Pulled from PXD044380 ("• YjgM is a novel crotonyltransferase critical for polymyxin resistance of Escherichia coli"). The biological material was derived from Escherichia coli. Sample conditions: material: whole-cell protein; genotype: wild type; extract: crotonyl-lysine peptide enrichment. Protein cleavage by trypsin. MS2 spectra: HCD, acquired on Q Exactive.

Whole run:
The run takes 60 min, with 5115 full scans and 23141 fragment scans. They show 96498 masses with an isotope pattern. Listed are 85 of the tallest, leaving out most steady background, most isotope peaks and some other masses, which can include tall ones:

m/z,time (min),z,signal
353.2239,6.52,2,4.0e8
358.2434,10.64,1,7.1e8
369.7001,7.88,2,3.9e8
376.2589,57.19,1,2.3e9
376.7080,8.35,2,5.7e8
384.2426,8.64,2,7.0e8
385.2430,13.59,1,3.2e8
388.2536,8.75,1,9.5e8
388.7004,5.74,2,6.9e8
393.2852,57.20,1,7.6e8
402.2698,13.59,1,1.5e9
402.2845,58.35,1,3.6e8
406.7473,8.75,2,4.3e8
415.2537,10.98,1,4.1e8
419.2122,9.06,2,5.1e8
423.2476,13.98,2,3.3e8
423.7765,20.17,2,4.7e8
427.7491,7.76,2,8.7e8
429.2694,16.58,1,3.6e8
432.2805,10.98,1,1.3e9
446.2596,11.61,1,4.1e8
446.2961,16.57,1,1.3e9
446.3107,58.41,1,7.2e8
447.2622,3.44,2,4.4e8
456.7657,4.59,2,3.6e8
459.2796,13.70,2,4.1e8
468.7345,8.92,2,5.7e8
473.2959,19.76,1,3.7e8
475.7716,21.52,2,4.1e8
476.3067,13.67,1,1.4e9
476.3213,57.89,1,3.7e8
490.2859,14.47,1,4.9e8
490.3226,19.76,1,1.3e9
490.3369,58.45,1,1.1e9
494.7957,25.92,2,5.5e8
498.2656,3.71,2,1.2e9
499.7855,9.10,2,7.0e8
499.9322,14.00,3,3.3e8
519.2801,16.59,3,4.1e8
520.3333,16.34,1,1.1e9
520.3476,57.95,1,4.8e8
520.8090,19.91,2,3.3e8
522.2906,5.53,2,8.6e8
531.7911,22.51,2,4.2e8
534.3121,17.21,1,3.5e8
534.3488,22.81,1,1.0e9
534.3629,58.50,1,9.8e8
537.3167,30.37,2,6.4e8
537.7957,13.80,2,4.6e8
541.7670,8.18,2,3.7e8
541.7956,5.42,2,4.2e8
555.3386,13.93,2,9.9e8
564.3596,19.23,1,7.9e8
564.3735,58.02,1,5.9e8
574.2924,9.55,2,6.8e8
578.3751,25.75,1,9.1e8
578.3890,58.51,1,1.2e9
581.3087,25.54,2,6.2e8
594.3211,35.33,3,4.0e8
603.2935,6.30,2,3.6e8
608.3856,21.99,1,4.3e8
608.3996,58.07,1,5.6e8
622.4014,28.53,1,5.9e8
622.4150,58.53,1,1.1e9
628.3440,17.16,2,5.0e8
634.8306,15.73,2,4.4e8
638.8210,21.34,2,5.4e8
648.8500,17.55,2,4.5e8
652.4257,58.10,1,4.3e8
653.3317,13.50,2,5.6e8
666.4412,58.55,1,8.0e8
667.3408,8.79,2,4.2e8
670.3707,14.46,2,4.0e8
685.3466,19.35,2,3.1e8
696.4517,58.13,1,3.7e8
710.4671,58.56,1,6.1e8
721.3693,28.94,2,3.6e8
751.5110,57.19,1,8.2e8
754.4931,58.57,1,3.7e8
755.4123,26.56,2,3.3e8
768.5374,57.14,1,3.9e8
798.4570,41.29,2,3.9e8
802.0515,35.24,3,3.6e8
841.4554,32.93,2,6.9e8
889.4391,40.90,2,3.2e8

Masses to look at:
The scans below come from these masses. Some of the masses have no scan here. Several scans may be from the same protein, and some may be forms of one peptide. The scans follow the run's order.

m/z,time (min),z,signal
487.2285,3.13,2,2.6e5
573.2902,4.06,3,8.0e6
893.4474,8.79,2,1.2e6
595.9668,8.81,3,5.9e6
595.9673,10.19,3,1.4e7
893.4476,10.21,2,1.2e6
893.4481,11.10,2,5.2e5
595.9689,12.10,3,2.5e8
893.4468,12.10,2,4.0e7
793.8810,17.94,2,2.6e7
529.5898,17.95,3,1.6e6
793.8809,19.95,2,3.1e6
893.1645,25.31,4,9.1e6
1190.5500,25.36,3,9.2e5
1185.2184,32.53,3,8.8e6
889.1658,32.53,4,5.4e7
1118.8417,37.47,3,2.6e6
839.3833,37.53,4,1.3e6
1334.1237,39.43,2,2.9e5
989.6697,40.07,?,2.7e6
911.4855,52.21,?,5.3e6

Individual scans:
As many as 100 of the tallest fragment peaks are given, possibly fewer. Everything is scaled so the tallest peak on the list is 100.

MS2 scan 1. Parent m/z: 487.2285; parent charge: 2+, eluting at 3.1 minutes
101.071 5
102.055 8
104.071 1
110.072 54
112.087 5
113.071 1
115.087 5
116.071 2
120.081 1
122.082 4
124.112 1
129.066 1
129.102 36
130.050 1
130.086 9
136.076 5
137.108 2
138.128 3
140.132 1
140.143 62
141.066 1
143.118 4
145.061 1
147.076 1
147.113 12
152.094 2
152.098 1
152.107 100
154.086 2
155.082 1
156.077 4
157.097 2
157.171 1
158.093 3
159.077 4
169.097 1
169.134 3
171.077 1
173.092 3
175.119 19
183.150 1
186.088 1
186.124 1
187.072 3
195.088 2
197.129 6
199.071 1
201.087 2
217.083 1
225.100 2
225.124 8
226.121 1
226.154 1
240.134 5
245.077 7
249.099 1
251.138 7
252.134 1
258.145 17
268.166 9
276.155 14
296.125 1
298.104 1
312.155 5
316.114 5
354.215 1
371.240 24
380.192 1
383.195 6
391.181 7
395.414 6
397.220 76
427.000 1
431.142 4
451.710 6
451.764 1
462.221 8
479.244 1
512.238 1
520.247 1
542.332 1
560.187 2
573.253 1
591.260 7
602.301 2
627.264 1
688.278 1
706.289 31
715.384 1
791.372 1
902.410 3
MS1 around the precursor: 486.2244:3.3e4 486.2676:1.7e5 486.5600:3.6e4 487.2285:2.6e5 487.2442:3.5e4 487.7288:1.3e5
Fragment ions: 129.102 is y1-H2O; 706.289 is y6; 258.145 is y2-H2O; 276.155 is y2; 147.113 is y1; 268.166 is b2; 130.086 is y1-NH3; 102.055 is imm E; 462.221 is y4; 251.138 is b2-NH3; 591.260 is y5; 391.181 is y3; 451.710 is y7++; 383.195 is b3; 316.114 is internal-DEA; 431.142 is internal-DEAD; 902.410 is y7; 512.238 is b4; 298.104 is internal-DEA-H2O; 688.278 is y6-H2O; 573.253 is y5-H2O
ID: AK(+68.03)DEADEK
Conf.: confident, 99%

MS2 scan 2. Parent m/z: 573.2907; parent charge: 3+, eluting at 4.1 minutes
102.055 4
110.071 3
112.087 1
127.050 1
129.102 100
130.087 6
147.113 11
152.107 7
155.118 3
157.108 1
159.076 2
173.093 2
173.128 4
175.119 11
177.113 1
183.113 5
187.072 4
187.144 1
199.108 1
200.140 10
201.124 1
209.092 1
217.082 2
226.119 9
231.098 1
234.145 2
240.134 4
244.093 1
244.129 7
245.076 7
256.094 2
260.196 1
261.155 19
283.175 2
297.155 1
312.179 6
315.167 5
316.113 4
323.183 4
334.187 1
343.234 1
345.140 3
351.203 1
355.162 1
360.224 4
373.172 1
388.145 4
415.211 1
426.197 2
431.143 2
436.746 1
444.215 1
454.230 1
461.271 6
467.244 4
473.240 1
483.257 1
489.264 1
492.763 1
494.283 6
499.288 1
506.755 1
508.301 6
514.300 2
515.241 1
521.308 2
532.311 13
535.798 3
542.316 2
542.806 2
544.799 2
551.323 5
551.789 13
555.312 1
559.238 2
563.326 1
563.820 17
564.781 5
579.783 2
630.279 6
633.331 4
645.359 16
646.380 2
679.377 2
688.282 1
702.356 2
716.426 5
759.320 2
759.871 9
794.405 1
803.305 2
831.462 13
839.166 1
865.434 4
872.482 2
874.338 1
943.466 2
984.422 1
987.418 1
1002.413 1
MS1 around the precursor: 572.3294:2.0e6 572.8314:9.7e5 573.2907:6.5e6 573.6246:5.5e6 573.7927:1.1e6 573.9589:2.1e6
Fragment ions: 129.102 is y1-H2O; 261.155 is y2; 831.462 is y8; 532.311 is y5; 147.113 is y1; 200.140 is b2; 759.871 is y14++; 244.129 is y2-NH3; 630.279 is b6; 461.271 is y4; 130.087 is y1-NH3; 315.167 is b3; 716.426 is y7; 183.113 is b2-NH3; 360.224 is y3; 316.113 is internal-DEA; 102.055 is imm E; 535.798 is y10-H2O++; 514.300 is y5-H2O; 431.143 is internal-DEAD; 702.356 is y13++; 759.320 is b7; 544.799 is y10++; 426.197 is b4-H2O; 373.172 is internal-KDE; 355.162 is internal-KDE-H2O; 515.241 is b5; 984.422 is b9-H2O; 297.155 is b3-H2O; 444.215 is b4
ID: AKDEADEKDAIATVNK
Conf.: confident, 99%

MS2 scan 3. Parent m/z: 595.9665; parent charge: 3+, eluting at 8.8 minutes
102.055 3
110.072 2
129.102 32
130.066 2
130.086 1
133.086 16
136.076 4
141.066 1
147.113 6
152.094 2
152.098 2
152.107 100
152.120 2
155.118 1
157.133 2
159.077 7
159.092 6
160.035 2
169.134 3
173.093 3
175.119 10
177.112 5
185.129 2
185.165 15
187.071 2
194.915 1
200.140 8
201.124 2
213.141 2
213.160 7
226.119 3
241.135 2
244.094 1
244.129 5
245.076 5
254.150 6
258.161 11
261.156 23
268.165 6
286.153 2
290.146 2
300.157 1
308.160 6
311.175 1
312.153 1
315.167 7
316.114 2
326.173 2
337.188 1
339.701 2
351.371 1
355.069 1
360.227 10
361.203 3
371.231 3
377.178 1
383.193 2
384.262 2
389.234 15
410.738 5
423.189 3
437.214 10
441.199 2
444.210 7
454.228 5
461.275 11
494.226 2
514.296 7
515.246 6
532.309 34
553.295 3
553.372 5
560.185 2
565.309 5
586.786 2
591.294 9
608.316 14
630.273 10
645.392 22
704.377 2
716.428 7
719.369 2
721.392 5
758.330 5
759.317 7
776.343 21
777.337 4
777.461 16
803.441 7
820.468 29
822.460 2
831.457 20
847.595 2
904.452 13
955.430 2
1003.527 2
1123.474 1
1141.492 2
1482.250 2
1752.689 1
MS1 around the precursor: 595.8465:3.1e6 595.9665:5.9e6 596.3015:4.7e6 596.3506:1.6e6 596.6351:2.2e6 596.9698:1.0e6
Compared with scan 2, the neutral mass is about 68.03 Da heavier. Recurring here: scan 2's b7, y1, y2, y3, y4, y5, y7 and y8.
Fragment ions: 532.309 is y5; 129.102 is y1-H2O; 261.156 is y2; 645.392 is y6; 831.457 is y8; 461.275 is y4; 630.273 is b6; 360.227 is y3; 200.140 is b2; 315.167 is b3; 759.317 is b7; 514.296 is y9++; 444.210 is b4; 716.428 is y7; 515.246 is b5; 147.113 is y1; 244.129 is y2-NH3; 102.055 is imm E; 423.189 is internal-DEK(+68.03)-H2O; 955.430 is b8; 383.193 is internal-K(+68.03)DA; 441.199 is internal-DEK(+68.03); 1141.492 is b10; 316.114 is internal-DEA; 300.157 is internal-DAI; 130.086 is y1-NH3
ID: AKDEADEK(+68.03)DAIATVNK
Conf.: confident, 99%

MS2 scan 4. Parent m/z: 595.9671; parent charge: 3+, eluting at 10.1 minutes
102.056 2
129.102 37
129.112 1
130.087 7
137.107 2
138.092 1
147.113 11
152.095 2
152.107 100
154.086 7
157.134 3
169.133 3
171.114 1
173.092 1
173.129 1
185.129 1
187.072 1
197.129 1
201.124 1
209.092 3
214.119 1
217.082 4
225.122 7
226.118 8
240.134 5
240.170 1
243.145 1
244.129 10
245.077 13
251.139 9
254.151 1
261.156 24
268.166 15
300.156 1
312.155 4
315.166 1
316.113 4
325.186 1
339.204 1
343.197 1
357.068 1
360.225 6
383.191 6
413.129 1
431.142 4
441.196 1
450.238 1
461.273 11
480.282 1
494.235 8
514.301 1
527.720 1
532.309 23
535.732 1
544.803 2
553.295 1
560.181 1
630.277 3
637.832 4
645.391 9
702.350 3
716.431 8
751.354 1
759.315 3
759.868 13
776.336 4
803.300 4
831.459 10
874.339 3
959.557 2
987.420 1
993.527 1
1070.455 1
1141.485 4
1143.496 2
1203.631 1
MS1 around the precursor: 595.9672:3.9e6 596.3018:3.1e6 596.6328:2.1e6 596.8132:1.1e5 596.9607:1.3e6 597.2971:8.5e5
Same precursor as scan 3. A modification may sit on another residue here, which would move the fragments between the two sites. The peaks in common include scan 3's y1, y2, y3, y4, y5, y6, y7 and y8.
Fragment ions: 129.102 is y1-H2O; 261.156 is y2; 532.309 is y5; 268.166 is b2; 245.077 is internal-DE; 759.868 is y14++; 461.273 is y4; 147.113 is y1; 831.459 is y8; 244.129 is y2-NH3; 251.139 is b2-NH3; 645.391 is y6; 716.431 is y7; 130.087 is y1-NH3; 360.225 is y3; 383.191 is b3; 312.155 is internal-K(+68.03)D; 217.082 is internal-DE-CO; 431.142 is internal-DEAD; 316.113 is internal-DEA; 1141.485 is b10; 637.832 is y12++; 702.350 is y13++; 157.134 is internal-AI-CO; 544.803 is y10++; 959.557 is y9; 102.056 is imm E; 187.072 is internal-AD; 1070.455 is b9; 441.196 is internal-K(+68.03)DE; 480.282 is y9++; 514.301 is y5-H2O; 535.732 is b9++; 751.354 is y14-NH3++; 243.145 is y2-H2O; 315.166 is internal-KDA; 300.156 is internal-DAI; 1203.631 is y11; 185.129 is internal-AI; 214.119 is internal-VN; 240.170 is a2; 201.124 is internal-TV; 173.129 is internal-TV-CO; 343.197 is y3-NH3; 173.092 is internal-AT
ID: AK(+68.03)DEADEKDAIATVNK
Conf.: confident, 99%

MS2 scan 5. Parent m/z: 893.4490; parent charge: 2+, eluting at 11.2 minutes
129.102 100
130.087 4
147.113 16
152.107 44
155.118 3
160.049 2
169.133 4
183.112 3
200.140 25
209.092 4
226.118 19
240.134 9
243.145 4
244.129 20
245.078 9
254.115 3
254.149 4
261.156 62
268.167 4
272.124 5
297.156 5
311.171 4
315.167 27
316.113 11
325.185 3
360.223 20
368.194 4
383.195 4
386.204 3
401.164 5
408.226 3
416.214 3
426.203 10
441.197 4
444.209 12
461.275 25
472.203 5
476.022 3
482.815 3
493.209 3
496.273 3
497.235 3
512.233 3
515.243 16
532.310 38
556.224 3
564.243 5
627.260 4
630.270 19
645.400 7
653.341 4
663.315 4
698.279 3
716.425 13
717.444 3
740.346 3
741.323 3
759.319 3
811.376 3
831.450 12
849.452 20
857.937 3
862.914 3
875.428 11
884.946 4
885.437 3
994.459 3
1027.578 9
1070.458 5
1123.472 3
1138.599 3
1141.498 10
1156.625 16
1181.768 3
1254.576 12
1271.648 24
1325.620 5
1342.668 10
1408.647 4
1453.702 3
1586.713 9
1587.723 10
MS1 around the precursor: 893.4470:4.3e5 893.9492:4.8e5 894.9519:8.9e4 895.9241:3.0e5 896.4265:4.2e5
The same neutral mass as scan 4, at another charge. A modification may sit on another residue here, which would move the fragments between the two sites. The peaks in common include that scan's y1, y2, y3, y4, y5, y6, y7 and y8.
Fragment ions: 129.102 is y1-H2O; 261.156 is y2; 532.310 is y5; 315.167 is b3; 461.275 is y4; 200.140 is b2; 1271.648 is y11; 360.223 is y3; 244.129 is y2-NH3; 630.270 is b6; 1156.625 is y10; 515.243 is b5; 147.113 is y1; 716.425 is y7; 831.450 is y8; 444.209 is b4; 1254.576 is b11; 316.113 is internal-DEA; 1342.668 is y12; 1141.498 is b10; 426.203 is b4-H2O; 1027.578 is y9; 245.078 is internal-DE; 645.400 is y6; 297.156 is b3-H2O; 1070.458 is b9; 1325.620 is b12; 441.197 is internal-DEK(+68.03); 1408.647 is b13-H2O; 243.145 is y2-H2O; 663.315 is b12++; 884.946 is precursor-NH3++; 130.087 is y1-NH3; 383.195 is internal-K(+68.03)DA; 556.224 is internal-DEK(+68.03)D; 811.376 is b15-H2O++; 386.204 is internal-ATVN; 1123.472 is b10-H2O; 759.319 is b7; 416.214 is a4; 857.937 is y15++; 512.233 is internal-ADEK(+68.03); 1453.702 is y13-H2O; 1138.599 is y10-H2O; 496.273 is internal-K(+68.03)DAI; 497.235 is b5-H2O; 183.112 is b2-NH3
ID: AKDEADEK(+68.03)DAIATVNK
Conf.: confident, 99%

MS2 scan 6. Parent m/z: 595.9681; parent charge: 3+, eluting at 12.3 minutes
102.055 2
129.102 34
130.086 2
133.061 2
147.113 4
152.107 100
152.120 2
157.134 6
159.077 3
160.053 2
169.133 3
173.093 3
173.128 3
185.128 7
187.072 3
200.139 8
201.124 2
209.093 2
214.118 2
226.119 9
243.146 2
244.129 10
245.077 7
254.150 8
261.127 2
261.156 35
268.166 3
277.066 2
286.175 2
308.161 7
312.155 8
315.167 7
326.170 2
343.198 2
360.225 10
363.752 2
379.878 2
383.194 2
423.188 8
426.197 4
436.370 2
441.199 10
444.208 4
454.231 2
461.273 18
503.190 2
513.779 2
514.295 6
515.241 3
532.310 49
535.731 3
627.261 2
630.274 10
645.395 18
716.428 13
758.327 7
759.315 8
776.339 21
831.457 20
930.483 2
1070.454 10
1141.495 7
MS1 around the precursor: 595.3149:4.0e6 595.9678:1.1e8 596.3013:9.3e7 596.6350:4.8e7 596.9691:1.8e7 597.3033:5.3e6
Same neutral mass as scan 5, at another charge. Shared peaks include scan 5's y1, y2, y3, y4, y5, y6, y7 and y8.
Fragment ions: 532.310 is y5; 261.156 is y2; 129.102 is y1-H2O; 831.457 is y8; 461.273 is y4; 645.395 is y6; 716.428 is y7; 360.225 is y3; 1070.454 is b9; 630.274 is b6; 244.129 is y2-NH3; 441.199 is internal-DEK(+68.03); 200.139 is b2; 312.155 is internal-K(+68.03)D; 759.315 is b7; 423.188 is internal-DEK(+68.03)-H2O; 245.077 is internal-DE; 308.161 is internal-EK(+68.03)-H2O; 315.167 is b3; 185.128 is internal-AI; 1141.495 is b10; 514.295 is y9++; 157.134 is internal-AI-CO; 147.113 is y1; 426.197 is b4-H2O; 444.208 is b4; 173.128 is internal-TV-CO; 173.093 is internal-AT; 268.166 is internal-IAT-H2O; 535.731 is b9++; 187.072 is internal-AD; 515.241 is b5; 159.077 is internal-AD-CO; 214.118 is internal-VN; 343.198 is y3-NH3; 243.146 is y2-H2O; 286.175 is internal-IAT; 102.055 is imm E; 130.086 is y1-NH3; 326.170 is internal-EK(+68.03); 383.194 is internal-K(+68.03)DA; 201.124 is internal-TV
ID: AKDEADEK(+68.03)DAIATVNK
Conf.: confident, 99%

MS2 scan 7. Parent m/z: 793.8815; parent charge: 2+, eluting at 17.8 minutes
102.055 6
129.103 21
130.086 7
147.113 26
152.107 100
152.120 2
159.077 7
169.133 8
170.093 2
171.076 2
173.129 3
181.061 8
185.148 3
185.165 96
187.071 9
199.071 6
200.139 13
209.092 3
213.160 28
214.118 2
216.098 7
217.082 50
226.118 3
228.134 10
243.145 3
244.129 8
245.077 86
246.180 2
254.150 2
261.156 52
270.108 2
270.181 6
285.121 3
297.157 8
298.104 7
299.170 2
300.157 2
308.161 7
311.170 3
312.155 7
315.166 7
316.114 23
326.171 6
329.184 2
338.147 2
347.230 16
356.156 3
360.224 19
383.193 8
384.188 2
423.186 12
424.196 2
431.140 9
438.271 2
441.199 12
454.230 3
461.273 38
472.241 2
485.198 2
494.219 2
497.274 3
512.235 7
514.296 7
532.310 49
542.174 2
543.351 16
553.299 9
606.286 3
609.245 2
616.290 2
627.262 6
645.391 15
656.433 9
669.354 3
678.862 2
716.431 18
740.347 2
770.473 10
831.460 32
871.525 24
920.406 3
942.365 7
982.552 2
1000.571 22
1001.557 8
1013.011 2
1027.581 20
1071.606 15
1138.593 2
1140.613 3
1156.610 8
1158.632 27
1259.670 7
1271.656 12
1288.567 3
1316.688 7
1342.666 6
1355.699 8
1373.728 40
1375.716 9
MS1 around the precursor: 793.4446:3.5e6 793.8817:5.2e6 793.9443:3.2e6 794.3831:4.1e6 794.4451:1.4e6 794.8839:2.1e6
Against scan 3, the neutral mass is about 199.13 Da lighter. Recurring here: that scan's y2, y3, y4, y5, y6, y7, y8 and y9++. Moved by the same mass: scan 3's b4 to 245.077 (b2 here), b5 to 316.114 (b3 here), b6 to 431.140 (b4 here), b10 to 942.365 (b8 here).
Fragment ions: 245.077 is b2; 261.156 is y2; 217.082 is a2; 532.310 is y5; 461.273 is y4; 831.460 is y8; 147.113 is y1; 316.114 is b3; 129.103 is y1-H2O; 1027.581 is y9; 360.224 is y3; 716.431 is y7; 645.391 is y6; 441.199 is internal-DEK(+68.03); 423.186 is internal-DEK(+68.03)-H2O; 1271.656 is y11; 431.140 is b4; 187.071 is internal-AD; 244.129 is y2-NH3; 383.193 is internal-K(+68.03)DA; 297.157 is internal-TVN-H2O; 1156.610 is y10; 512.235 is internal-ADEK(+68.03); 514.296 is y9++; 315.166 is internal-TVN; 298.104 is b3-H2O; 130.086 is y1-NH3; 159.077 is internal-AD-CO; 312.155 is internal-K(+68.03)D; 942.365 is b8; 308.161 is internal-EK(+68.03)-H2O; 326.171 is internal-EK(+68.03); 102.055 is imm E; 243.145 is y2-H2O; 542.174 is b5-H2O; 214.118 is internal-VN; 300.157 is internal-DAI
ID: DEADEK(+68.03)DAIATVNK
Conf.: confident, 99%

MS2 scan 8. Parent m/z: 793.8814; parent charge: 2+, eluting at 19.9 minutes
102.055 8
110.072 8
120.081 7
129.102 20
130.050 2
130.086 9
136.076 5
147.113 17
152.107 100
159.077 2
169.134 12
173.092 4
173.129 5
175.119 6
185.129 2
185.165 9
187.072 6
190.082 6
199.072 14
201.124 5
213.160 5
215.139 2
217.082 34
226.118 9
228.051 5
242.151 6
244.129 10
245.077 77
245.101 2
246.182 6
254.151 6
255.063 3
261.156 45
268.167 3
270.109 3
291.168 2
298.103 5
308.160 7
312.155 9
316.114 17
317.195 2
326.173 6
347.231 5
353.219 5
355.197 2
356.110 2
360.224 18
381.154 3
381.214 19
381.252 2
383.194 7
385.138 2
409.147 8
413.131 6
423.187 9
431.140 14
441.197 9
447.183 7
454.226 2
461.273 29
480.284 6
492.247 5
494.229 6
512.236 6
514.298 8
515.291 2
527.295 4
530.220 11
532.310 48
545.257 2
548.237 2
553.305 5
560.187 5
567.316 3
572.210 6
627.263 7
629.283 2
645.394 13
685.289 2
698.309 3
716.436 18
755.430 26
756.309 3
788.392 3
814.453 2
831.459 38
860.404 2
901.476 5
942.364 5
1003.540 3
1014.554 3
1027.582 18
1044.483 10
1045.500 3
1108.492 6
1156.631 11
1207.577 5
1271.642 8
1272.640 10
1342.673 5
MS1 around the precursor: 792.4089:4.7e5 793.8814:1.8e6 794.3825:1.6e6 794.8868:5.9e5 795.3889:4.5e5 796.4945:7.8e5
The same precursor as scan 7, but 2 min later. The peaks in common include that scan's y5, y6, y7, y8, y9, y9++, y10 and y11.
Fragment ions: 245.077 is b2; 532.310 is y5; 261.156 is y2; 831.459 is y8; 217.082 is a2; 461.273 is y4; 129.102 is y1-H2O; 1027.582 is y9; 360.224 is y3; 716.436 is y7; 316.114 is b3; 147.113 is y1; 431.140 is b4; 645.394 is y6; 1156.631 is y10; 244.129 is y2-NH3; 1272.640 is y11 iso1; 312.155 is internal-K(+68.03)D; 130.086 is y1-NH3; 423.187 is internal-DEK(+68.03)-H2O; 441.197 is internal-DEK(+68.03); 514.298 is y9++; 102.055 is imm E; 1271.642 is y11; 383.194 is internal-K(+68.03)DA; 308.160 is internal-EK(+68.03)-H2O; 1108.492 is b10-H2O; 187.072 is internal-AD; 512.236 is internal-ADEK(+68.03); 413.131 is b4-H2O; 326.173 is internal-EK(+68.03); 173.129 is internal-TV-CO; 560.187 is b5; 298.103 is b3-H2O; 201.124 is internal-TV; 942.364 is b8; 1342.673 is y12; 173.092 is internal-AT; 756.309 is b6; 159.077 is internal-AD-CO; 515.291 is y5-NH3; 185.129 is internal-AI
ID: DEADEK(+68.03)DAIATVNK
Conf.: confident, 99%

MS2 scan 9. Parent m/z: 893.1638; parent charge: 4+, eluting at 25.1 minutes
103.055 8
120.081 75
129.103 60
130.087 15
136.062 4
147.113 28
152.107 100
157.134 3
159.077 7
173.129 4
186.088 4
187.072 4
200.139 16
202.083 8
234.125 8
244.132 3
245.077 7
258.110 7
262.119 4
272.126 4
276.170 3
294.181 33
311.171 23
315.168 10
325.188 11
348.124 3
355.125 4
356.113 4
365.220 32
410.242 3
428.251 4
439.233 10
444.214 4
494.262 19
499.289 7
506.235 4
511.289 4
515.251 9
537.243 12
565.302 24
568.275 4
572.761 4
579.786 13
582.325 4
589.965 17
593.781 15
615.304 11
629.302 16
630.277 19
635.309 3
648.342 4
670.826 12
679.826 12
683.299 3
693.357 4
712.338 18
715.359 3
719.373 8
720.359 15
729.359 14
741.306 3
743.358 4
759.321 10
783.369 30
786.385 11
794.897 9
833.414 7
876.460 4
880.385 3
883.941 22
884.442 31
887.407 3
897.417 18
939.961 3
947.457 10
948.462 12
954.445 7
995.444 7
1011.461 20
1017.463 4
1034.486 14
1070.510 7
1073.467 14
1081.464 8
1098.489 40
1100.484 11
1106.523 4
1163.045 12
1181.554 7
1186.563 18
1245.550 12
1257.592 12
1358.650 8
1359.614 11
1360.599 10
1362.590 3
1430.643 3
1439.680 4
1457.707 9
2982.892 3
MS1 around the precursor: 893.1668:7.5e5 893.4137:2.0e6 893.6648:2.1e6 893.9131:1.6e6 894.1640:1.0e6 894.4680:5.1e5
Against scan 5, this peptide measures about 1783.74 Da heavier. The peaks in common include that scan's b2, b3, b4, b5, b6, b7 and y1.
Fragment ions: 120.081 is imm F; 129.103 is y1-H2O; 1098.489 is y10; 294.181 is y2; 365.220 is y3; 884.442 is b16++; 783.369 is y7; 147.113 is y1; 565.302 is y5; 311.171 is internal-NK(+68.03); 1011.461 is y9; 630.277 is b6; 494.262 is y4; 897.417 is y8; 1186.563 is b11; 712.338 is y6; 589.965 is b16+++; 629.302 is b12++; 200.139 is b2; 720.359 is b14-H2O++; 593.781 is b11++; 130.087 is y1-NH3; 729.359 is b14++; 1073.467 is b10; 1163.045 is b21++; 670.826 is b13-H2O++; 948.462 is b17++; 1245.550 is y11; 679.826 is b13++; 537.243 is b10++; 1257.592 is b12; 786.385 is b15++; 325.188 is internal-K(+68.03)Q; 1359.614 is y12; 315.168 is b3; 947.457 is y9-CH4SO; 759.321 is b7; 439.233 is internal-NK(+68.03)Q; 1457.707 is b14; 515.251 is b5; 1081.464 is y10-NH3; 234.125 is internal-NF-CO; 202.083 is internal-SN; 1358.650 is b13; 719.373 is y7-CH4SO; 245.077 is internal-DE; 1070.510 is b19++; 159.077 is internal-AD-CO; 1181.554 is y11-CH4SO; 833.414 is y8-CH4SO; 258.110 is internal-QE; 648.342 is y6-CH4SO; 272.126 is internal-AEA; 568.275 is internal-NK(+68.03)QE; 444.214 is b4; 262.119 is internal-NF; 506.235 is y9++; 186.088 is internal-AN; 428.251 is internal-KDAI; 1106.523 is y19++; 511.289 is internal-TVNK(+68.03); 187.072 is internal-AD; 1439.680 is b14-H2O; 887.407 is b8; 939.961 is b17-NH3++; 244.132 is internal-KD; 1430.643 is y13; 276.170 is y2-H2O; 348.124 is internal-M(+15.99)AE; 410.242 is internal-VNK(+68.03); 880.385 is y8-NH3; 741.306 is b7-H2O
ID: AKDEADEKDAIATVNK(+68.03)QEDANFSNNAM(+15.99)AEAFK
Conf.: confident, 99%

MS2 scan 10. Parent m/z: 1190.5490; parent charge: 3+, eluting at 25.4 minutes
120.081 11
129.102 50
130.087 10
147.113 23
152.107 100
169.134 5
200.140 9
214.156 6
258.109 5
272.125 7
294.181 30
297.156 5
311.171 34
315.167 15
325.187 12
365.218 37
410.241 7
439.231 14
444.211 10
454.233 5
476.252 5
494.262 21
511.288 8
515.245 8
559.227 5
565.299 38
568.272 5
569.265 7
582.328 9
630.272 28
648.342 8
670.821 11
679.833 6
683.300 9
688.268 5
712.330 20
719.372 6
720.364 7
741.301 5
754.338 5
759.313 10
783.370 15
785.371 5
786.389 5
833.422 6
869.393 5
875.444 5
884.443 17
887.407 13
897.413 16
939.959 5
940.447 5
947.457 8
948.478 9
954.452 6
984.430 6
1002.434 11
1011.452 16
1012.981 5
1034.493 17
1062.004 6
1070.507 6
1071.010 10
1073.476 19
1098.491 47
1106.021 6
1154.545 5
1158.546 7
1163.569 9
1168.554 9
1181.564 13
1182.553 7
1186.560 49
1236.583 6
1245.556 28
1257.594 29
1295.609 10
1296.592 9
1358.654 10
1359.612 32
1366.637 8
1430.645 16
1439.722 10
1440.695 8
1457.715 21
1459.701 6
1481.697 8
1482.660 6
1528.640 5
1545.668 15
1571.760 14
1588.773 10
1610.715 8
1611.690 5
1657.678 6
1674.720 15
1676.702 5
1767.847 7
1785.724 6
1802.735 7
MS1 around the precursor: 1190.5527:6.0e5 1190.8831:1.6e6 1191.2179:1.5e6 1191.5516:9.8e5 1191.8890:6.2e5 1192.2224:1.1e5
The same neutral mass as scan 9, in a different charge state and at about the same time. The peaks in common include that scan's y6, y7, y8, y9, y10, y11, y12 and y13.
Fragment ions: 129.102 is y1-H2O; 1186.560 is b11; 1098.491 is y10; 565.299 is y5; 365.218 is y3; 311.171 is internal-NK(+68.03); 1359.612 is y12; 294.181 is y2; 1257.594 is b12; 630.272 is b6; 1245.556 is y11; 147.113 is y1; 494.262 is y4; 1457.715 is b14; 712.330 is y6; 1073.476 is b10; 1034.493 is y10-CH4SO; 884.443 is b16++; 1011.452 is y9; 1430.645 is y13; 897.413 is y8; 783.370 is y7; 315.167 is b3; 1674.720 is y15; 1545.668 is y14; 439.231 is internal-NK(+68.03)Q; 1571.760 is b15; 1181.564 is y11-CH4SO; 887.407 is b8; 325.187 is internal-K(+68.03)Q; 1002.434 is b9; 120.081 is imm F; 670.821 is b13-H2O++; 1071.010 is b19++ iso1; 130.087 is y1-NH3; 759.313 is b7; 444.211 is b4; 1439.722 is b14-H2O; 1295.609 is y12-CH4SO; 1358.654 is b13; 200.140 is b2; 1168.554 is b11-H2O; 948.478 is b17++; 511.288 is internal-TVNK(+68.03); 515.245 is b5; 947.457 is y9-CH4SO; 1366.637 is y13-CH4SO; 1610.715 is y15-CH4SO; 1440.695 is b14-NH3; 410.241 is internal-VNK(+68.03); 720.364 is b14-H2O++; 272.125 is internal-AEA; 1236.583 is b22++; 1070.507 is b19++; 984.430 is b9-H2O; 1657.678 is y15-NH3; 1062.004 is b19-NH3++; 679.833 is b13++; 1785.724 is y16-NH3; 719.372 is y7-CH4SO; 833.422 is y8-CH4SO; 1106.021 is b20++; 1528.640 is y14-NH3; 297.156 is b3-H2O; 454.233 is internal-K(+68.03)QE; 939.959 is b17-NH3++; 568.272 is internal-NK(+68.03)QE; 258.109 is internal-QE; 1012.981 is b18++; 869.393 is b8-H2O; 875.444 is b16-H2O++; 476.252 is y4-H2O; 786.389 is b15++; 1154.545 is b21-NH3++; 741.301 is b7-H2O
ID: AKDEADEKDAIATVNK(+68.03)QEDANFSNNAM(+15.99)AEAFK
Conf.: confident, 99%

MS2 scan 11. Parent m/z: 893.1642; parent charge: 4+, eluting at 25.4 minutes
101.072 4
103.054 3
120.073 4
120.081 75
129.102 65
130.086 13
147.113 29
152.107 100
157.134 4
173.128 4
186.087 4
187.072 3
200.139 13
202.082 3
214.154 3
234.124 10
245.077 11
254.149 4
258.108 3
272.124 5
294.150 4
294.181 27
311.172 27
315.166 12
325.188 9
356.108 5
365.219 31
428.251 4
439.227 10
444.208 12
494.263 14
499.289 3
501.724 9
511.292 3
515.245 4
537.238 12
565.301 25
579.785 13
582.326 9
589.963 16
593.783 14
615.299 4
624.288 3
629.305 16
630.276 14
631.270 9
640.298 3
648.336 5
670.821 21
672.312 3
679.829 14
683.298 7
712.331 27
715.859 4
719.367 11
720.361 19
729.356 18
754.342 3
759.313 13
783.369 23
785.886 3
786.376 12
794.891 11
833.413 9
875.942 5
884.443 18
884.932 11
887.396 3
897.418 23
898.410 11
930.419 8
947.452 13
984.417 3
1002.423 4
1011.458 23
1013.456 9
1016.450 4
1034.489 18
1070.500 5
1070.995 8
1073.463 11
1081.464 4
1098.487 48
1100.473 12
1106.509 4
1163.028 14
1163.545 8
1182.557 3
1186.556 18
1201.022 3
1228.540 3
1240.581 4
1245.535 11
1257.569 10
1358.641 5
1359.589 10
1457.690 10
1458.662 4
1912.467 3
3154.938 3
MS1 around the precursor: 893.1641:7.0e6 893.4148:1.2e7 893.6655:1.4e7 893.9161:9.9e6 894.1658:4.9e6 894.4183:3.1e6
Same precursor as scan 9 and at about the same time. Shared peaks include that scan's y6, y7, y8, y9, y10, y11, y12 and y19++.
Fragment ions: 120.081 is imm F; 129.102 is y1-H2O; 1098.487 is y10; 365.219 is y3; 147.113 is y1; 311.172 is internal-NK(+68.03); 712.331 is y6; 294.181 is y2; 565.301 is y5; 897.418 is y8; 1011.458 is y9; 783.369 is y7; 670.821 is b13-H2O++; 720.361 is b14-H2O++; 884.443 is b16++; 1186.556 is b11; 1034.489 is y10-CH4SO; 729.356 is b14++; 589.963 is b16+++; 629.305 is b12++; 679.829 is b13++; 494.263 is y4; 630.276 is b6; 1163.028 is b21++; 593.783 is b11++; 759.313 is b7; 200.139 is b2; 130.086 is y1-NH3; 947.452 is y9-CH4SO; 315.166 is b3; 786.376 is b15++; 537.238 is b10++; 444.208 is b4; 1073.463 is b10; 245.077 is internal-DE; 719.367 is y7-CH4SO; 1245.535 is y11; 439.227 is internal-NK(+68.03)Q; 1457.690 is b14; 1359.589 is y12; 325.188 is internal-K(+68.03)Q; 833.413 is y8-CH4SO; 501.724 is b9++; 1070.995 is b19++ iso1; 1358.641 is b13; 648.336 is y6-CH4SO; 272.124 is internal-AEA; 875.942 is b16-NH3++; 1070.500 is b19++; 1081.464 is y10-NH3; 1240.581 is b12-NH3; 1002.423 is b9; 515.245 is b5; 428.251 is internal-KDAI; 101.072 is imm Q; 1106.509 is y19++; 186.087 is internal-AN; 187.072 is internal-AD; 202.082 is internal-SN; 1228.540 is y11-NH3; 887.396 is b8; 258.108 is internal-QE; 984.417 is b9-H2O
ID: AKDEADEKDAIATVNK(+68.03)QEDANFSNNAM(+15.99)AEAFK
Conf.: confident, 99%

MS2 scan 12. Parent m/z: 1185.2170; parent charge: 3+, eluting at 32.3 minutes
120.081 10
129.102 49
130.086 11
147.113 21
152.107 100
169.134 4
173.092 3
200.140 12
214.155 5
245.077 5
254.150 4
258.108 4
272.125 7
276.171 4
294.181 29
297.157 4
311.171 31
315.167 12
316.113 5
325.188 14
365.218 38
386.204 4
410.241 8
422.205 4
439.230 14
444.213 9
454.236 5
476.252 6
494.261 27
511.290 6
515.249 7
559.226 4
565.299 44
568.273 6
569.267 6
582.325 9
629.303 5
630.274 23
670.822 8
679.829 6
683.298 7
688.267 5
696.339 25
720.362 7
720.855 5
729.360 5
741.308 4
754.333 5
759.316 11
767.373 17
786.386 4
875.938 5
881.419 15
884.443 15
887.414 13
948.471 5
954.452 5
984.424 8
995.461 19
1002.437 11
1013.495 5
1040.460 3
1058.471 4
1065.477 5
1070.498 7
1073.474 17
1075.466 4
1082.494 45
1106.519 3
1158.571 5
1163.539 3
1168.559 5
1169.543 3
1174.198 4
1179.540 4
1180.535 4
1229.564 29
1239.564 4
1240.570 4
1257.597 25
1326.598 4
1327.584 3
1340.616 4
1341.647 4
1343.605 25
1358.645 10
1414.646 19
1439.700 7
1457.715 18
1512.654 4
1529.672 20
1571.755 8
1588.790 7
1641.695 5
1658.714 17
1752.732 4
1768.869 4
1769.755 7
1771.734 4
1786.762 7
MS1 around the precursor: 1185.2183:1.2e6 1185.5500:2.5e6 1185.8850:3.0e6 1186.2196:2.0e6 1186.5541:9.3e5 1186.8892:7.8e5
Compared with scan 10, this peptide measures about 16.00 Da lighter. The peaks in common include that scan's b16++, b17++, b19++, y1, y2, y3, y4 and y5. Moved by the same mass: that scan's y6 to 696.339, y7 to 767.373, y8 to 881.419, y9 to 995.461, y10 to 1082.494.
Fragment ions: 129.102 is y1-H2O; 1082.494 is y10; 565.299 is y5; 365.218 is y3; 311.171 is internal-NK(+68.03); 294.181 is y2; 1229.564 is y11; 494.261 is y4; 696.339 is y6; 1257.597 is b12; 1343.605 is y12; 630.274 is b6; 147.113 is y1; 1529.672 is y14; 1414.646 is y13; 995.461 is y9; 1457.715 is b14; 1073.474 is b10; 767.373 is y7; 1658.714 is y15; 881.419 is y8; 884.443 is b16++; 325.188 is internal-K(+68.03)Q; 439.230 is internal-NK(+68.03)Q; 887.414 is b8; 200.140 is b2; 315.167 is b3; 759.316 is b7; 130.086 is y1-NH3; 1002.437 is b9; 1358.645 is b13; 120.081 is imm F; 444.213 is b4; 670.822 is b13-H2O++; 1571.755 is b15; 410.241 is internal-VNK(+68.03); 984.424 is b9-H2O; 515.249 is b5; 1439.700 is b14-H2O; 1769.755 is y16-NH3; 1786.762 is y16; 1070.498 is b19++; 272.125 is internal-AEA; 476.252 is y4-H2O; 511.290 is internal-TVNK(+68.03); 568.273 is internal-NK(+68.03)QE; 679.829 is b13++; 1168.559 is b11-H2O; 1065.477 is y10-NH3; 948.471 is b17++; 729.360 is b14++; 316.113 is internal-DEA; 629.303 is b12++; 245.077 is internal-DE; 1641.695 is y15-NH3; 786.386 is b15++; 1512.654 is y14-NH3; 258.108 is internal-QE; 386.204 is internal-ATVN; 1179.540 is precursor-NH3+++; 1240.570 is b12-NH3; 276.171 is y2-H2O; 297.157 is b3-H2O; 741.308 is b7-H2O; 173.092 is internal-AT; 1169.543 is b11-NH3; 1040.460 is y18-NH3++
ID: AKDEADEKDAIATVNK(+68.03)QEDANFSNNAMAEAFK
Conf.: confident, 99%

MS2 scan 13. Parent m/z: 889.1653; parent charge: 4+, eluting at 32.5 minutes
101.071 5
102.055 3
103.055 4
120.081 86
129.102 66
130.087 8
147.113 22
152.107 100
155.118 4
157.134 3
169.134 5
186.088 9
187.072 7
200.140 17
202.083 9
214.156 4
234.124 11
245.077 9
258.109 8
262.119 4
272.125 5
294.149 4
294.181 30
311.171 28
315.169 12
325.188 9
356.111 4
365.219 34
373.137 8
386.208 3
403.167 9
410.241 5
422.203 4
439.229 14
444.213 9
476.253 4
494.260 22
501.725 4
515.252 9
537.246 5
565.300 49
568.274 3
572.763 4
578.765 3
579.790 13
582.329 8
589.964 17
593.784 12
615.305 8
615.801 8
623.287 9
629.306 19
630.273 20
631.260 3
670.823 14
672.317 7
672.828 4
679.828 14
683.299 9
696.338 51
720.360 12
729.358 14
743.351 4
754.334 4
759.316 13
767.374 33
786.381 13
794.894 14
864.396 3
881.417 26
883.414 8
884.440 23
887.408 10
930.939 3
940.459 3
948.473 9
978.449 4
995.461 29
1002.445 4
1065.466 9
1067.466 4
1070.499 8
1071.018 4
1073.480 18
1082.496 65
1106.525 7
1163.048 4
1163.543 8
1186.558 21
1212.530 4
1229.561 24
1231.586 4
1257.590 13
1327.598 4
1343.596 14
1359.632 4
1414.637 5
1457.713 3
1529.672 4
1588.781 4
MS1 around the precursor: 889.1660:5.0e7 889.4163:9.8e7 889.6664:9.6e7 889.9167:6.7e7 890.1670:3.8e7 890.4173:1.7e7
The same neutral mass as scan 12, in a different charge state and at about the same time. The peaks in common include scan 12's y7, y8, y9, y10, y11, y12, y13 and y14.
Fragment ions: 120.081 is imm F; 129.102 is y1-H2O; 1082.496 is y10; 696.338 is y6; 565.300 is y5; 365.219 is y3; 767.374 is y7; 294.181 is y2; 995.461 is y9; 311.171 is internal-NK(+68.03); 881.417 is y8; 1229.561 is y11; 884.440 is b16++; 147.113 is y1; 494.260 is y4; 1186.558 is b11; 630.273 is b6; 629.306 is b12++; 1073.480 is b10; 200.140 is b2; 589.964 is b16+++; 439.229 is internal-NK(+68.03)Q; 679.828 is b13++; 729.358 is b14++; 1343.596 is y12; 670.823 is b13-H2O++; 759.316 is b7; 1257.590 is b12; 786.381 is b15++; 593.784 is b11++; 720.360 is b14-H2O++; 315.169 is b3; 234.124 is internal-NF-CO; 887.408 is b8; 245.077 is internal-DE; 325.188 is internal-K(+68.03)Q; 186.088 is internal-AN; 444.213 is b4; 1065.466 is y10-NH3; 948.473 is b17++; 515.252 is b5; 403.167 is internal-AMAE; 202.083 is internal-SN; 130.087 is y1-NH3; 1070.499 is b19++; 1163.543 is b21++ iso1; 258.109 is internal-QE; 373.137 is internal-QED; 187.072 is internal-AD; 272.125 is internal-AEA; 101.071 is imm Q; 1414.637 is y13; 537.246 is b10++; 410.241 is internal-VNK(+68.03); 501.725 is b9++; 1163.048 is b21++; 1002.445 is b9; 1529.672 is y14; 978.449 is y9-NH3; 476.253 is y4-H2O; 262.119 is internal-NF; 1212.530 is y11-NH3; 568.274 is internal-NK(+68.03)QE; 864.396 is y8-NH3; 102.055 is imm E; 1457.713 is b14
ID: AKDEADEKDAIATVNK(+68.03)QEDANFSNNAMAEAFK
Conf.: confident, 99%

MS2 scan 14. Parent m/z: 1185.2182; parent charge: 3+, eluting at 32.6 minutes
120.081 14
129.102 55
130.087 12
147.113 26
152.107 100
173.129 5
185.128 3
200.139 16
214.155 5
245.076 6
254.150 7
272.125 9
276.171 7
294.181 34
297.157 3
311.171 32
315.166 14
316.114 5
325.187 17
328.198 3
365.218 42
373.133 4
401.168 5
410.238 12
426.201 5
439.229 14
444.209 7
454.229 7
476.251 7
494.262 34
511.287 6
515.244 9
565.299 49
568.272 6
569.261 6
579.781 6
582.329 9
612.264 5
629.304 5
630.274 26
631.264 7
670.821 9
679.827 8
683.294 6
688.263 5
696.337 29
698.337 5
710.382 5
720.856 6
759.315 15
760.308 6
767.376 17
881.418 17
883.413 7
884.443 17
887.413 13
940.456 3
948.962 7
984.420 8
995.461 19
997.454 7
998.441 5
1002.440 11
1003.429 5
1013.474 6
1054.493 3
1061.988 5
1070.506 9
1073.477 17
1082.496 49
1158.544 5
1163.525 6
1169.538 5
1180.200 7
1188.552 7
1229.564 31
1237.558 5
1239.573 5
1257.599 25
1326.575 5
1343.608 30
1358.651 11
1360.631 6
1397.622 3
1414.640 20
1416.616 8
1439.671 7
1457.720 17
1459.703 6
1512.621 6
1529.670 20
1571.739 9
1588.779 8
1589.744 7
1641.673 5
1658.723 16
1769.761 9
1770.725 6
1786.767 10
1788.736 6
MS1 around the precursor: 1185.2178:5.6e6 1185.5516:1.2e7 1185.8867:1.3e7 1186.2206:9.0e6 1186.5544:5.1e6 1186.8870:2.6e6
Same neutral mass as scan 13, in a different charge state and at about the same time. Recurring here: that scan's y7, y8, y9, y10, y11, y12, y13 and y14.
Fragment ions: 129.102 is y1-H2O; 565.299 is y5; 1082.496 is y10; 365.218 is y3; 294.181 is y2; 494.262 is y4; 311.171 is internal-NK(+68.03); 1229.564 is y11; 1343.608 is y12; 696.337 is y6; 630.274 is b6; 147.113 is y1; 1257.599 is b12; 1529.670 is y14; 1414.640 is y13; 995.461 is y9; 1073.477 is b10; 1457.720 is b14; 767.376 is y7; 881.418 is y8; 884.443 is b16++; 325.187 is internal-K(+68.03)Q; 200.139 is b2; 1658.723 is y15; 759.315 is b7; 439.229 is internal-NK(+68.03)Q; 315.166 is b3; 120.081 is imm F; 887.413 is b8; 130.087 is y1-NH3; 410.238 is internal-VNK(+68.03); 1002.440 is b9; 1358.651 is b13; 1786.767 is y16; 515.244 is b5; 1070.506 is b19++; 272.125 is internal-AEA; 670.821 is b13-H2O++; 1769.761 is y16-NH3; 984.420 is b9-H2O; 679.827 is b13++; 454.229 is internal-K(+68.03)QE; 444.209 is b4; 476.251 is y4-H2O; 276.171 is y2-H2O; 568.272 is internal-NK(+68.03)QE; 511.287 is internal-TVNK(+68.03); 245.076 is internal-DE; 569.261 is internal-K(+68.03)QED; 612.264 is b6-H2O; 629.304 is b12++; 1169.538 is b11-NH3; 316.114 is internal-DEA; 1641.673 is y15-NH3; 1061.988 is b19-NH3++; 426.201 is b4-H2O; 1326.575 is y12-NH3; 373.133 is internal-QED; 185.128 is internal-AI; 1397.622 is y13-NH3; 297.157 is b3-H2O
ID: AKDEADEKDAIATVNK(+68.03)QEDANFSNNAMAEAFK
Conf.: confident, 99%

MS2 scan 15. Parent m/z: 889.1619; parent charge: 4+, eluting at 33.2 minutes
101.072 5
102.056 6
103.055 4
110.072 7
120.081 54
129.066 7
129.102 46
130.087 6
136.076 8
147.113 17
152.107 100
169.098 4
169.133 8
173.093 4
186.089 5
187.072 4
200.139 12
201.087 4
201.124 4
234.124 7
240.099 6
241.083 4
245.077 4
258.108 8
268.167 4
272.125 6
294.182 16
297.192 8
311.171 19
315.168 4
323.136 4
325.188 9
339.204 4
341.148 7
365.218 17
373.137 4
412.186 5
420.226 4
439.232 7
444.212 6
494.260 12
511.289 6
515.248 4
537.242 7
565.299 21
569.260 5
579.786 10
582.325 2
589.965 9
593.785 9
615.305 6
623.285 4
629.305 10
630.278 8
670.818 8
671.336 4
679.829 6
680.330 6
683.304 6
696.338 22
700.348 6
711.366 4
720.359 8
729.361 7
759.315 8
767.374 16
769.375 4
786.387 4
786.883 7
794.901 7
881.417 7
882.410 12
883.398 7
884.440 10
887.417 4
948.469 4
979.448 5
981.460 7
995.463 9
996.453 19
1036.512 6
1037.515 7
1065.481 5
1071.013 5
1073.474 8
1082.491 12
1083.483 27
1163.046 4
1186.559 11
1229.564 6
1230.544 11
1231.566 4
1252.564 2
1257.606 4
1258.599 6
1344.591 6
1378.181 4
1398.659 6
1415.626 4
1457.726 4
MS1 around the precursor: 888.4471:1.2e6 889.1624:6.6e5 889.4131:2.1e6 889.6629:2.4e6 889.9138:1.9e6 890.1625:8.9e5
The same neutral mass as scan 12, at another charge. Recurring here: scan 12's y4, y5, y6, y7, y8, y9, y10 and y11.
Fragment ions: 120.081 is imm F; 129.102 is y1-H2O; 696.338 is y6; 565.299 is y5; 311.171 is internal-NK(+68.03); 365.218 is y3; 147.113 is y1; 294.182 is y2; 767.374 is y7; 494.260 is y4; 1082.491 is y10; 200.139 is b2; 1186.559 is b11; 629.305 is b12++; 884.440 is b16++; 995.463 is y9; 589.965 is b16+++; 593.785 is b11++; 325.188 is internal-K(+68.03)Q; 720.359 is b14-H2O++; 1073.474 is b10; 630.278 is b6; 670.818 is b13-H2O++; 258.108 is internal-QE; 297.192 is internal-K(+68.03)Q-CO; 759.315 is b7; 881.417 is y8; 537.242 is b10++; 729.361 is b14++; 786.883 is b15++ iso1; 439.232 is internal-NK(+68.03)Q; 240.099 is internal-QE-H2O; 444.212 is b4; 130.087 is y1-NH3; 1229.564 is y11; 680.330 is b13++ iso1; 102.056 is imm E; 1258.599 is b12 iso1; 679.829 is b13++; 511.289 is internal-TVNK(+68.03); 272.125 is internal-AEA; 1065.481 is y10-NH3; 101.072 is imm Q; 186.089 is internal-AN; 569.260 is internal-K(+68.03)QED; 173.093 is internal-AT; 786.387 is b15++; 515.248 is b5; 315.168 is b3; 187.072 is internal-AD; 201.124 is internal-TV; 1257.606 is b12; 201.087 is internal-EA; 887.417 is b8; 948.469 is b17++; 1163.046 is b21++; 373.137 is internal-QED; 1457.726 is b14; 245.077 is internal-DE
ID: AKDEADEKDAIATVNK(+68.03)QEDANFSNNAMAEAFK
Conf.: confident, 99%

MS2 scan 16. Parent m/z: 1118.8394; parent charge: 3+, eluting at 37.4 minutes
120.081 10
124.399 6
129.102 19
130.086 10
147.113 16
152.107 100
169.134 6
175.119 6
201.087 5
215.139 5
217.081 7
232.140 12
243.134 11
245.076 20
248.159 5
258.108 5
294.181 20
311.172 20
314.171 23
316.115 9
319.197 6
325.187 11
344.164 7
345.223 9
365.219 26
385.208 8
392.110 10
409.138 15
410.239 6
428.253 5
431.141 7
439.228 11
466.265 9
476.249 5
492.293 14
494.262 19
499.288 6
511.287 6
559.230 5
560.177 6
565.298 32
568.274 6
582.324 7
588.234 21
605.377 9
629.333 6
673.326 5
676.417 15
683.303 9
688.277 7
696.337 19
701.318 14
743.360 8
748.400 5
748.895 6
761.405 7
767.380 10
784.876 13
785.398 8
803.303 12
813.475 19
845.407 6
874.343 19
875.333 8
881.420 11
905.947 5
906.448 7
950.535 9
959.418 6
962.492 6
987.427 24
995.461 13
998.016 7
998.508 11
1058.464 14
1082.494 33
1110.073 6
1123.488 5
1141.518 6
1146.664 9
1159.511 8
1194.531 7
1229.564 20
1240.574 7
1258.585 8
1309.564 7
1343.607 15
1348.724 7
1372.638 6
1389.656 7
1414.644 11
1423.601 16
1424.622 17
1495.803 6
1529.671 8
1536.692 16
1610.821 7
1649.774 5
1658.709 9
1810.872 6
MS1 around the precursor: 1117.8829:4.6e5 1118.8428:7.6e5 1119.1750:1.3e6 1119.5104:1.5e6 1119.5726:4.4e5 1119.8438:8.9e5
Against scan 15, this peptide measures about 199.12 Da lighter. Recurring here: that scan's y4, y5, y6, y7, y8, y9, y10 and y11. Moved by the same mass, divided by the ion's charge: that scan's b10 to 874.343 (b8 here), b11 to 987.427 (b9 here), b12 to 1058.464 (b10 here), b14 to 1258.585 (b12 here), b16++ to 784.876 (b14++ here).
Fragment ions: 1082.494 is y10; 565.298 is y5; 365.219 is y3; 987.427 is b9; 294.181 is y2; 311.172 is internal-NK(+68.03); 1229.564 is y11; 245.076 is b2; 129.102 is y1-H2O; 494.262 is y4; 874.343 is b8; 696.337 is y6; 147.113 is y1; 1343.607 is y12; 1058.464 is b10; 784.876 is b14++; 995.461 is y9; 803.303 is b7; 325.187 is internal-K(+68.03)Q; 439.228 is internal-NK(+68.03)Q; 881.420 is y8; 1414.644 is y13; 767.380 is y7; 120.081 is imm F; 130.086 is y1-NH3; 316.115 is b3; 1658.709 is y15; 1529.671 is y14; 1258.585 is b12; 1159.511 is b11; 431.141 is b4; 1240.574 is b12-H2O; 1389.656 is y25-NH3++; 688.277 is b6; 217.081 is a2; 568.274 is internal-NK(+68.03)QE; 410.239 is internal-VNK(+68.03); 511.287 is internal-TVNK(+68.03); 428.253 is internal-KDAI; 201.087 is internal-EA; 258.108 is internal-QE; 476.249 is y4-H2O
ID: DEADEKDAIATVNK(+68.03)QEDANFSNNAMAEAFK
Conf.: confident, 99%

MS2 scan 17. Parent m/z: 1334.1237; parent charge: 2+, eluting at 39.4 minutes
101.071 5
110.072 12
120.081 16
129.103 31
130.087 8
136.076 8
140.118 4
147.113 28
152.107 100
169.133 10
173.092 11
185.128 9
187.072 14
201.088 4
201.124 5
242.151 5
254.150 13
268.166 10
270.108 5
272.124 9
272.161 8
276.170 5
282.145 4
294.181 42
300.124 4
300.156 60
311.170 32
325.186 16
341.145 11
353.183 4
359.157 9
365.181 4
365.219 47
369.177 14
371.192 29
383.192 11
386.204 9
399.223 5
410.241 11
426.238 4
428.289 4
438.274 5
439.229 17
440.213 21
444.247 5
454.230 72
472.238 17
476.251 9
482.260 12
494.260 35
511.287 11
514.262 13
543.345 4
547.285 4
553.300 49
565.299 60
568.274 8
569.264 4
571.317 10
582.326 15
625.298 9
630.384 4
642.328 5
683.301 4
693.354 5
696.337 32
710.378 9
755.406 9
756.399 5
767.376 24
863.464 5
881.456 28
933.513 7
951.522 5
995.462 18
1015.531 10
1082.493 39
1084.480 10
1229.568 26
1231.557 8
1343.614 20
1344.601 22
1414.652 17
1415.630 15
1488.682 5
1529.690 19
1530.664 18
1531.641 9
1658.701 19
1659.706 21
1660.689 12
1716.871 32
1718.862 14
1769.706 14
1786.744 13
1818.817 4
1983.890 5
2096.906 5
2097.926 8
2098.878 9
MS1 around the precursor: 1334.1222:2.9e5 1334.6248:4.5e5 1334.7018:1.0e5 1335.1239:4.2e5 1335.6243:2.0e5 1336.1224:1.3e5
Compared with scan 16, this peptide measures about 687.26 Da lighter. The peaks in common include scan 16's y7, y9, y10, y11, y12, y13, y14 and y15. Shifted by that mass: that scan's b9 to 300.156 (b3 here), b10 to 371.192 (b4 here), b11 to 472.238 (b5 here), b12 to 571.317 (b6 here).
Fragment ions: 454.230 is b5-H2O; 565.299 is y5; 300.156 is b3; 553.300 is b6-H2O; 365.219 is y3; 294.181 is y2; 1082.493 is y10; 494.260 is y4; 311.170 is internal-NK(+68.03); 696.337 is y6; 129.103 is y1-H2O; 371.192 is b4; 147.113 is y1; 1229.568 is y11; 767.376 is y7; 1659.706 is y15 iso1; 1343.614 is y12; 1529.690 is y14; 1658.701 is y15; 995.462 is y9; 439.229 is internal-NK(+68.03)Q; 472.238 is b5; 1414.652 is y13; 325.186 is internal-K(+68.03)Q; 120.081 is imm F; 187.072 is b2; 1786.744 is y16; 410.241 is internal-VNK(+68.03); 173.092 is internal-AT; 511.287 is internal-TVNK(+68.03); 571.317 is b6; 185.128 is internal-AI; 386.204 is internal-ATVN; 476.251 is y4-H2O; 272.124 is internal-AEA; 130.087 is y1-NH3; 272.161 is a3; 568.274 is internal-NK(+68.03)QE; 2097.926 is y18 iso1; 276.170 is y2-H2O; 101.071 is imm Q; 863.464 is b8-H2O; 2096.906 is y18; 444.247 is a5; 201.124 is internal-TV; 547.285 is y5-H2O; 353.183 is b4-H2O; 201.088 is internal-AE; 282.145 is b3-H2O
ID: DAIATVNK(+68.03)QEDANFSNNAMAEAFK
Conf.: confident, 99%

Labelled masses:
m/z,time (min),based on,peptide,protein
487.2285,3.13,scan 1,AK(+68.03)DEADEK,rpsA
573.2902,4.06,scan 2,AKDEADEKDAIATVNK,rpsA
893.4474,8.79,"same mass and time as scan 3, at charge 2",AKDEADEK(+68.03)DAIATVNK,rpsA
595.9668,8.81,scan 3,AKDEADEK(+68.03)DAIATVNK,rpsA
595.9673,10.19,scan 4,AK(+68.03)DEADEKDAIATVNK,rpsA
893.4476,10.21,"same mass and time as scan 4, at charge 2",AK(+68.03)DEADEKDAIATVNK,rpsA
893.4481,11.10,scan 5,AKDEADEK(+68.03)DAIATVNK,rpsA
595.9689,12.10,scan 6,AKDEADEK(+68.03)DAIATVNK,rpsA
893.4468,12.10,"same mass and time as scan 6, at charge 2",AKDEADEK(+68.03)DAIATVNK,rpsA
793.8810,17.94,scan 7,DEADEK(+68.03)DAIATVNK,rpsA
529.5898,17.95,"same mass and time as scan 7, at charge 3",DEADEK(+68.03)DAIATVNK,rpsA
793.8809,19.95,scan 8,DEADEK(+68.03)DAIATVNK,rpsA
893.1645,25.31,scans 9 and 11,AKDEADEKDAIATVNK(+68.03)QEDANFSNNAM(+15.99)AEAFK,rpsA
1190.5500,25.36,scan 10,AKDEADEKDAIATVNK(+68.03)QEDANFSNNAM(+15.99)AEAFK,rpsA
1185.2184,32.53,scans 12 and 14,AKDEADEKDAIATVNK(+68.03)QEDANFSNNAMAEAFK,rpsA
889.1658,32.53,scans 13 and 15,AKDEADEKDAIATVNK(+68.03)QEDANFSNNAMAEAFK,rpsA
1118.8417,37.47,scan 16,DEADEKDAIATVNK(+68.03)QEDANFSNNAMAEAFK,rpsA
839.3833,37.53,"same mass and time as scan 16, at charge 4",DEADEKDAIATVNK(+68.03)QEDANFSNNAMAEAFK,rpsA
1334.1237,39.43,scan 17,DAIATVNK(+68.03)QEDANFSNNAMAEAFK,rpsA
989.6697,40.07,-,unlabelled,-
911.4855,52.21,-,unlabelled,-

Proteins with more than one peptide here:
- Scans 1, 2, 3, 4, 5, 6, 7, 8, 9, 10, 11, 12, 13, 14, 15, 16 and 17: 6 peptides of Small ribosomal subunit protein bS1 (rpsA, P0AG69). These scans cover residues 521-552 of its 557 residues.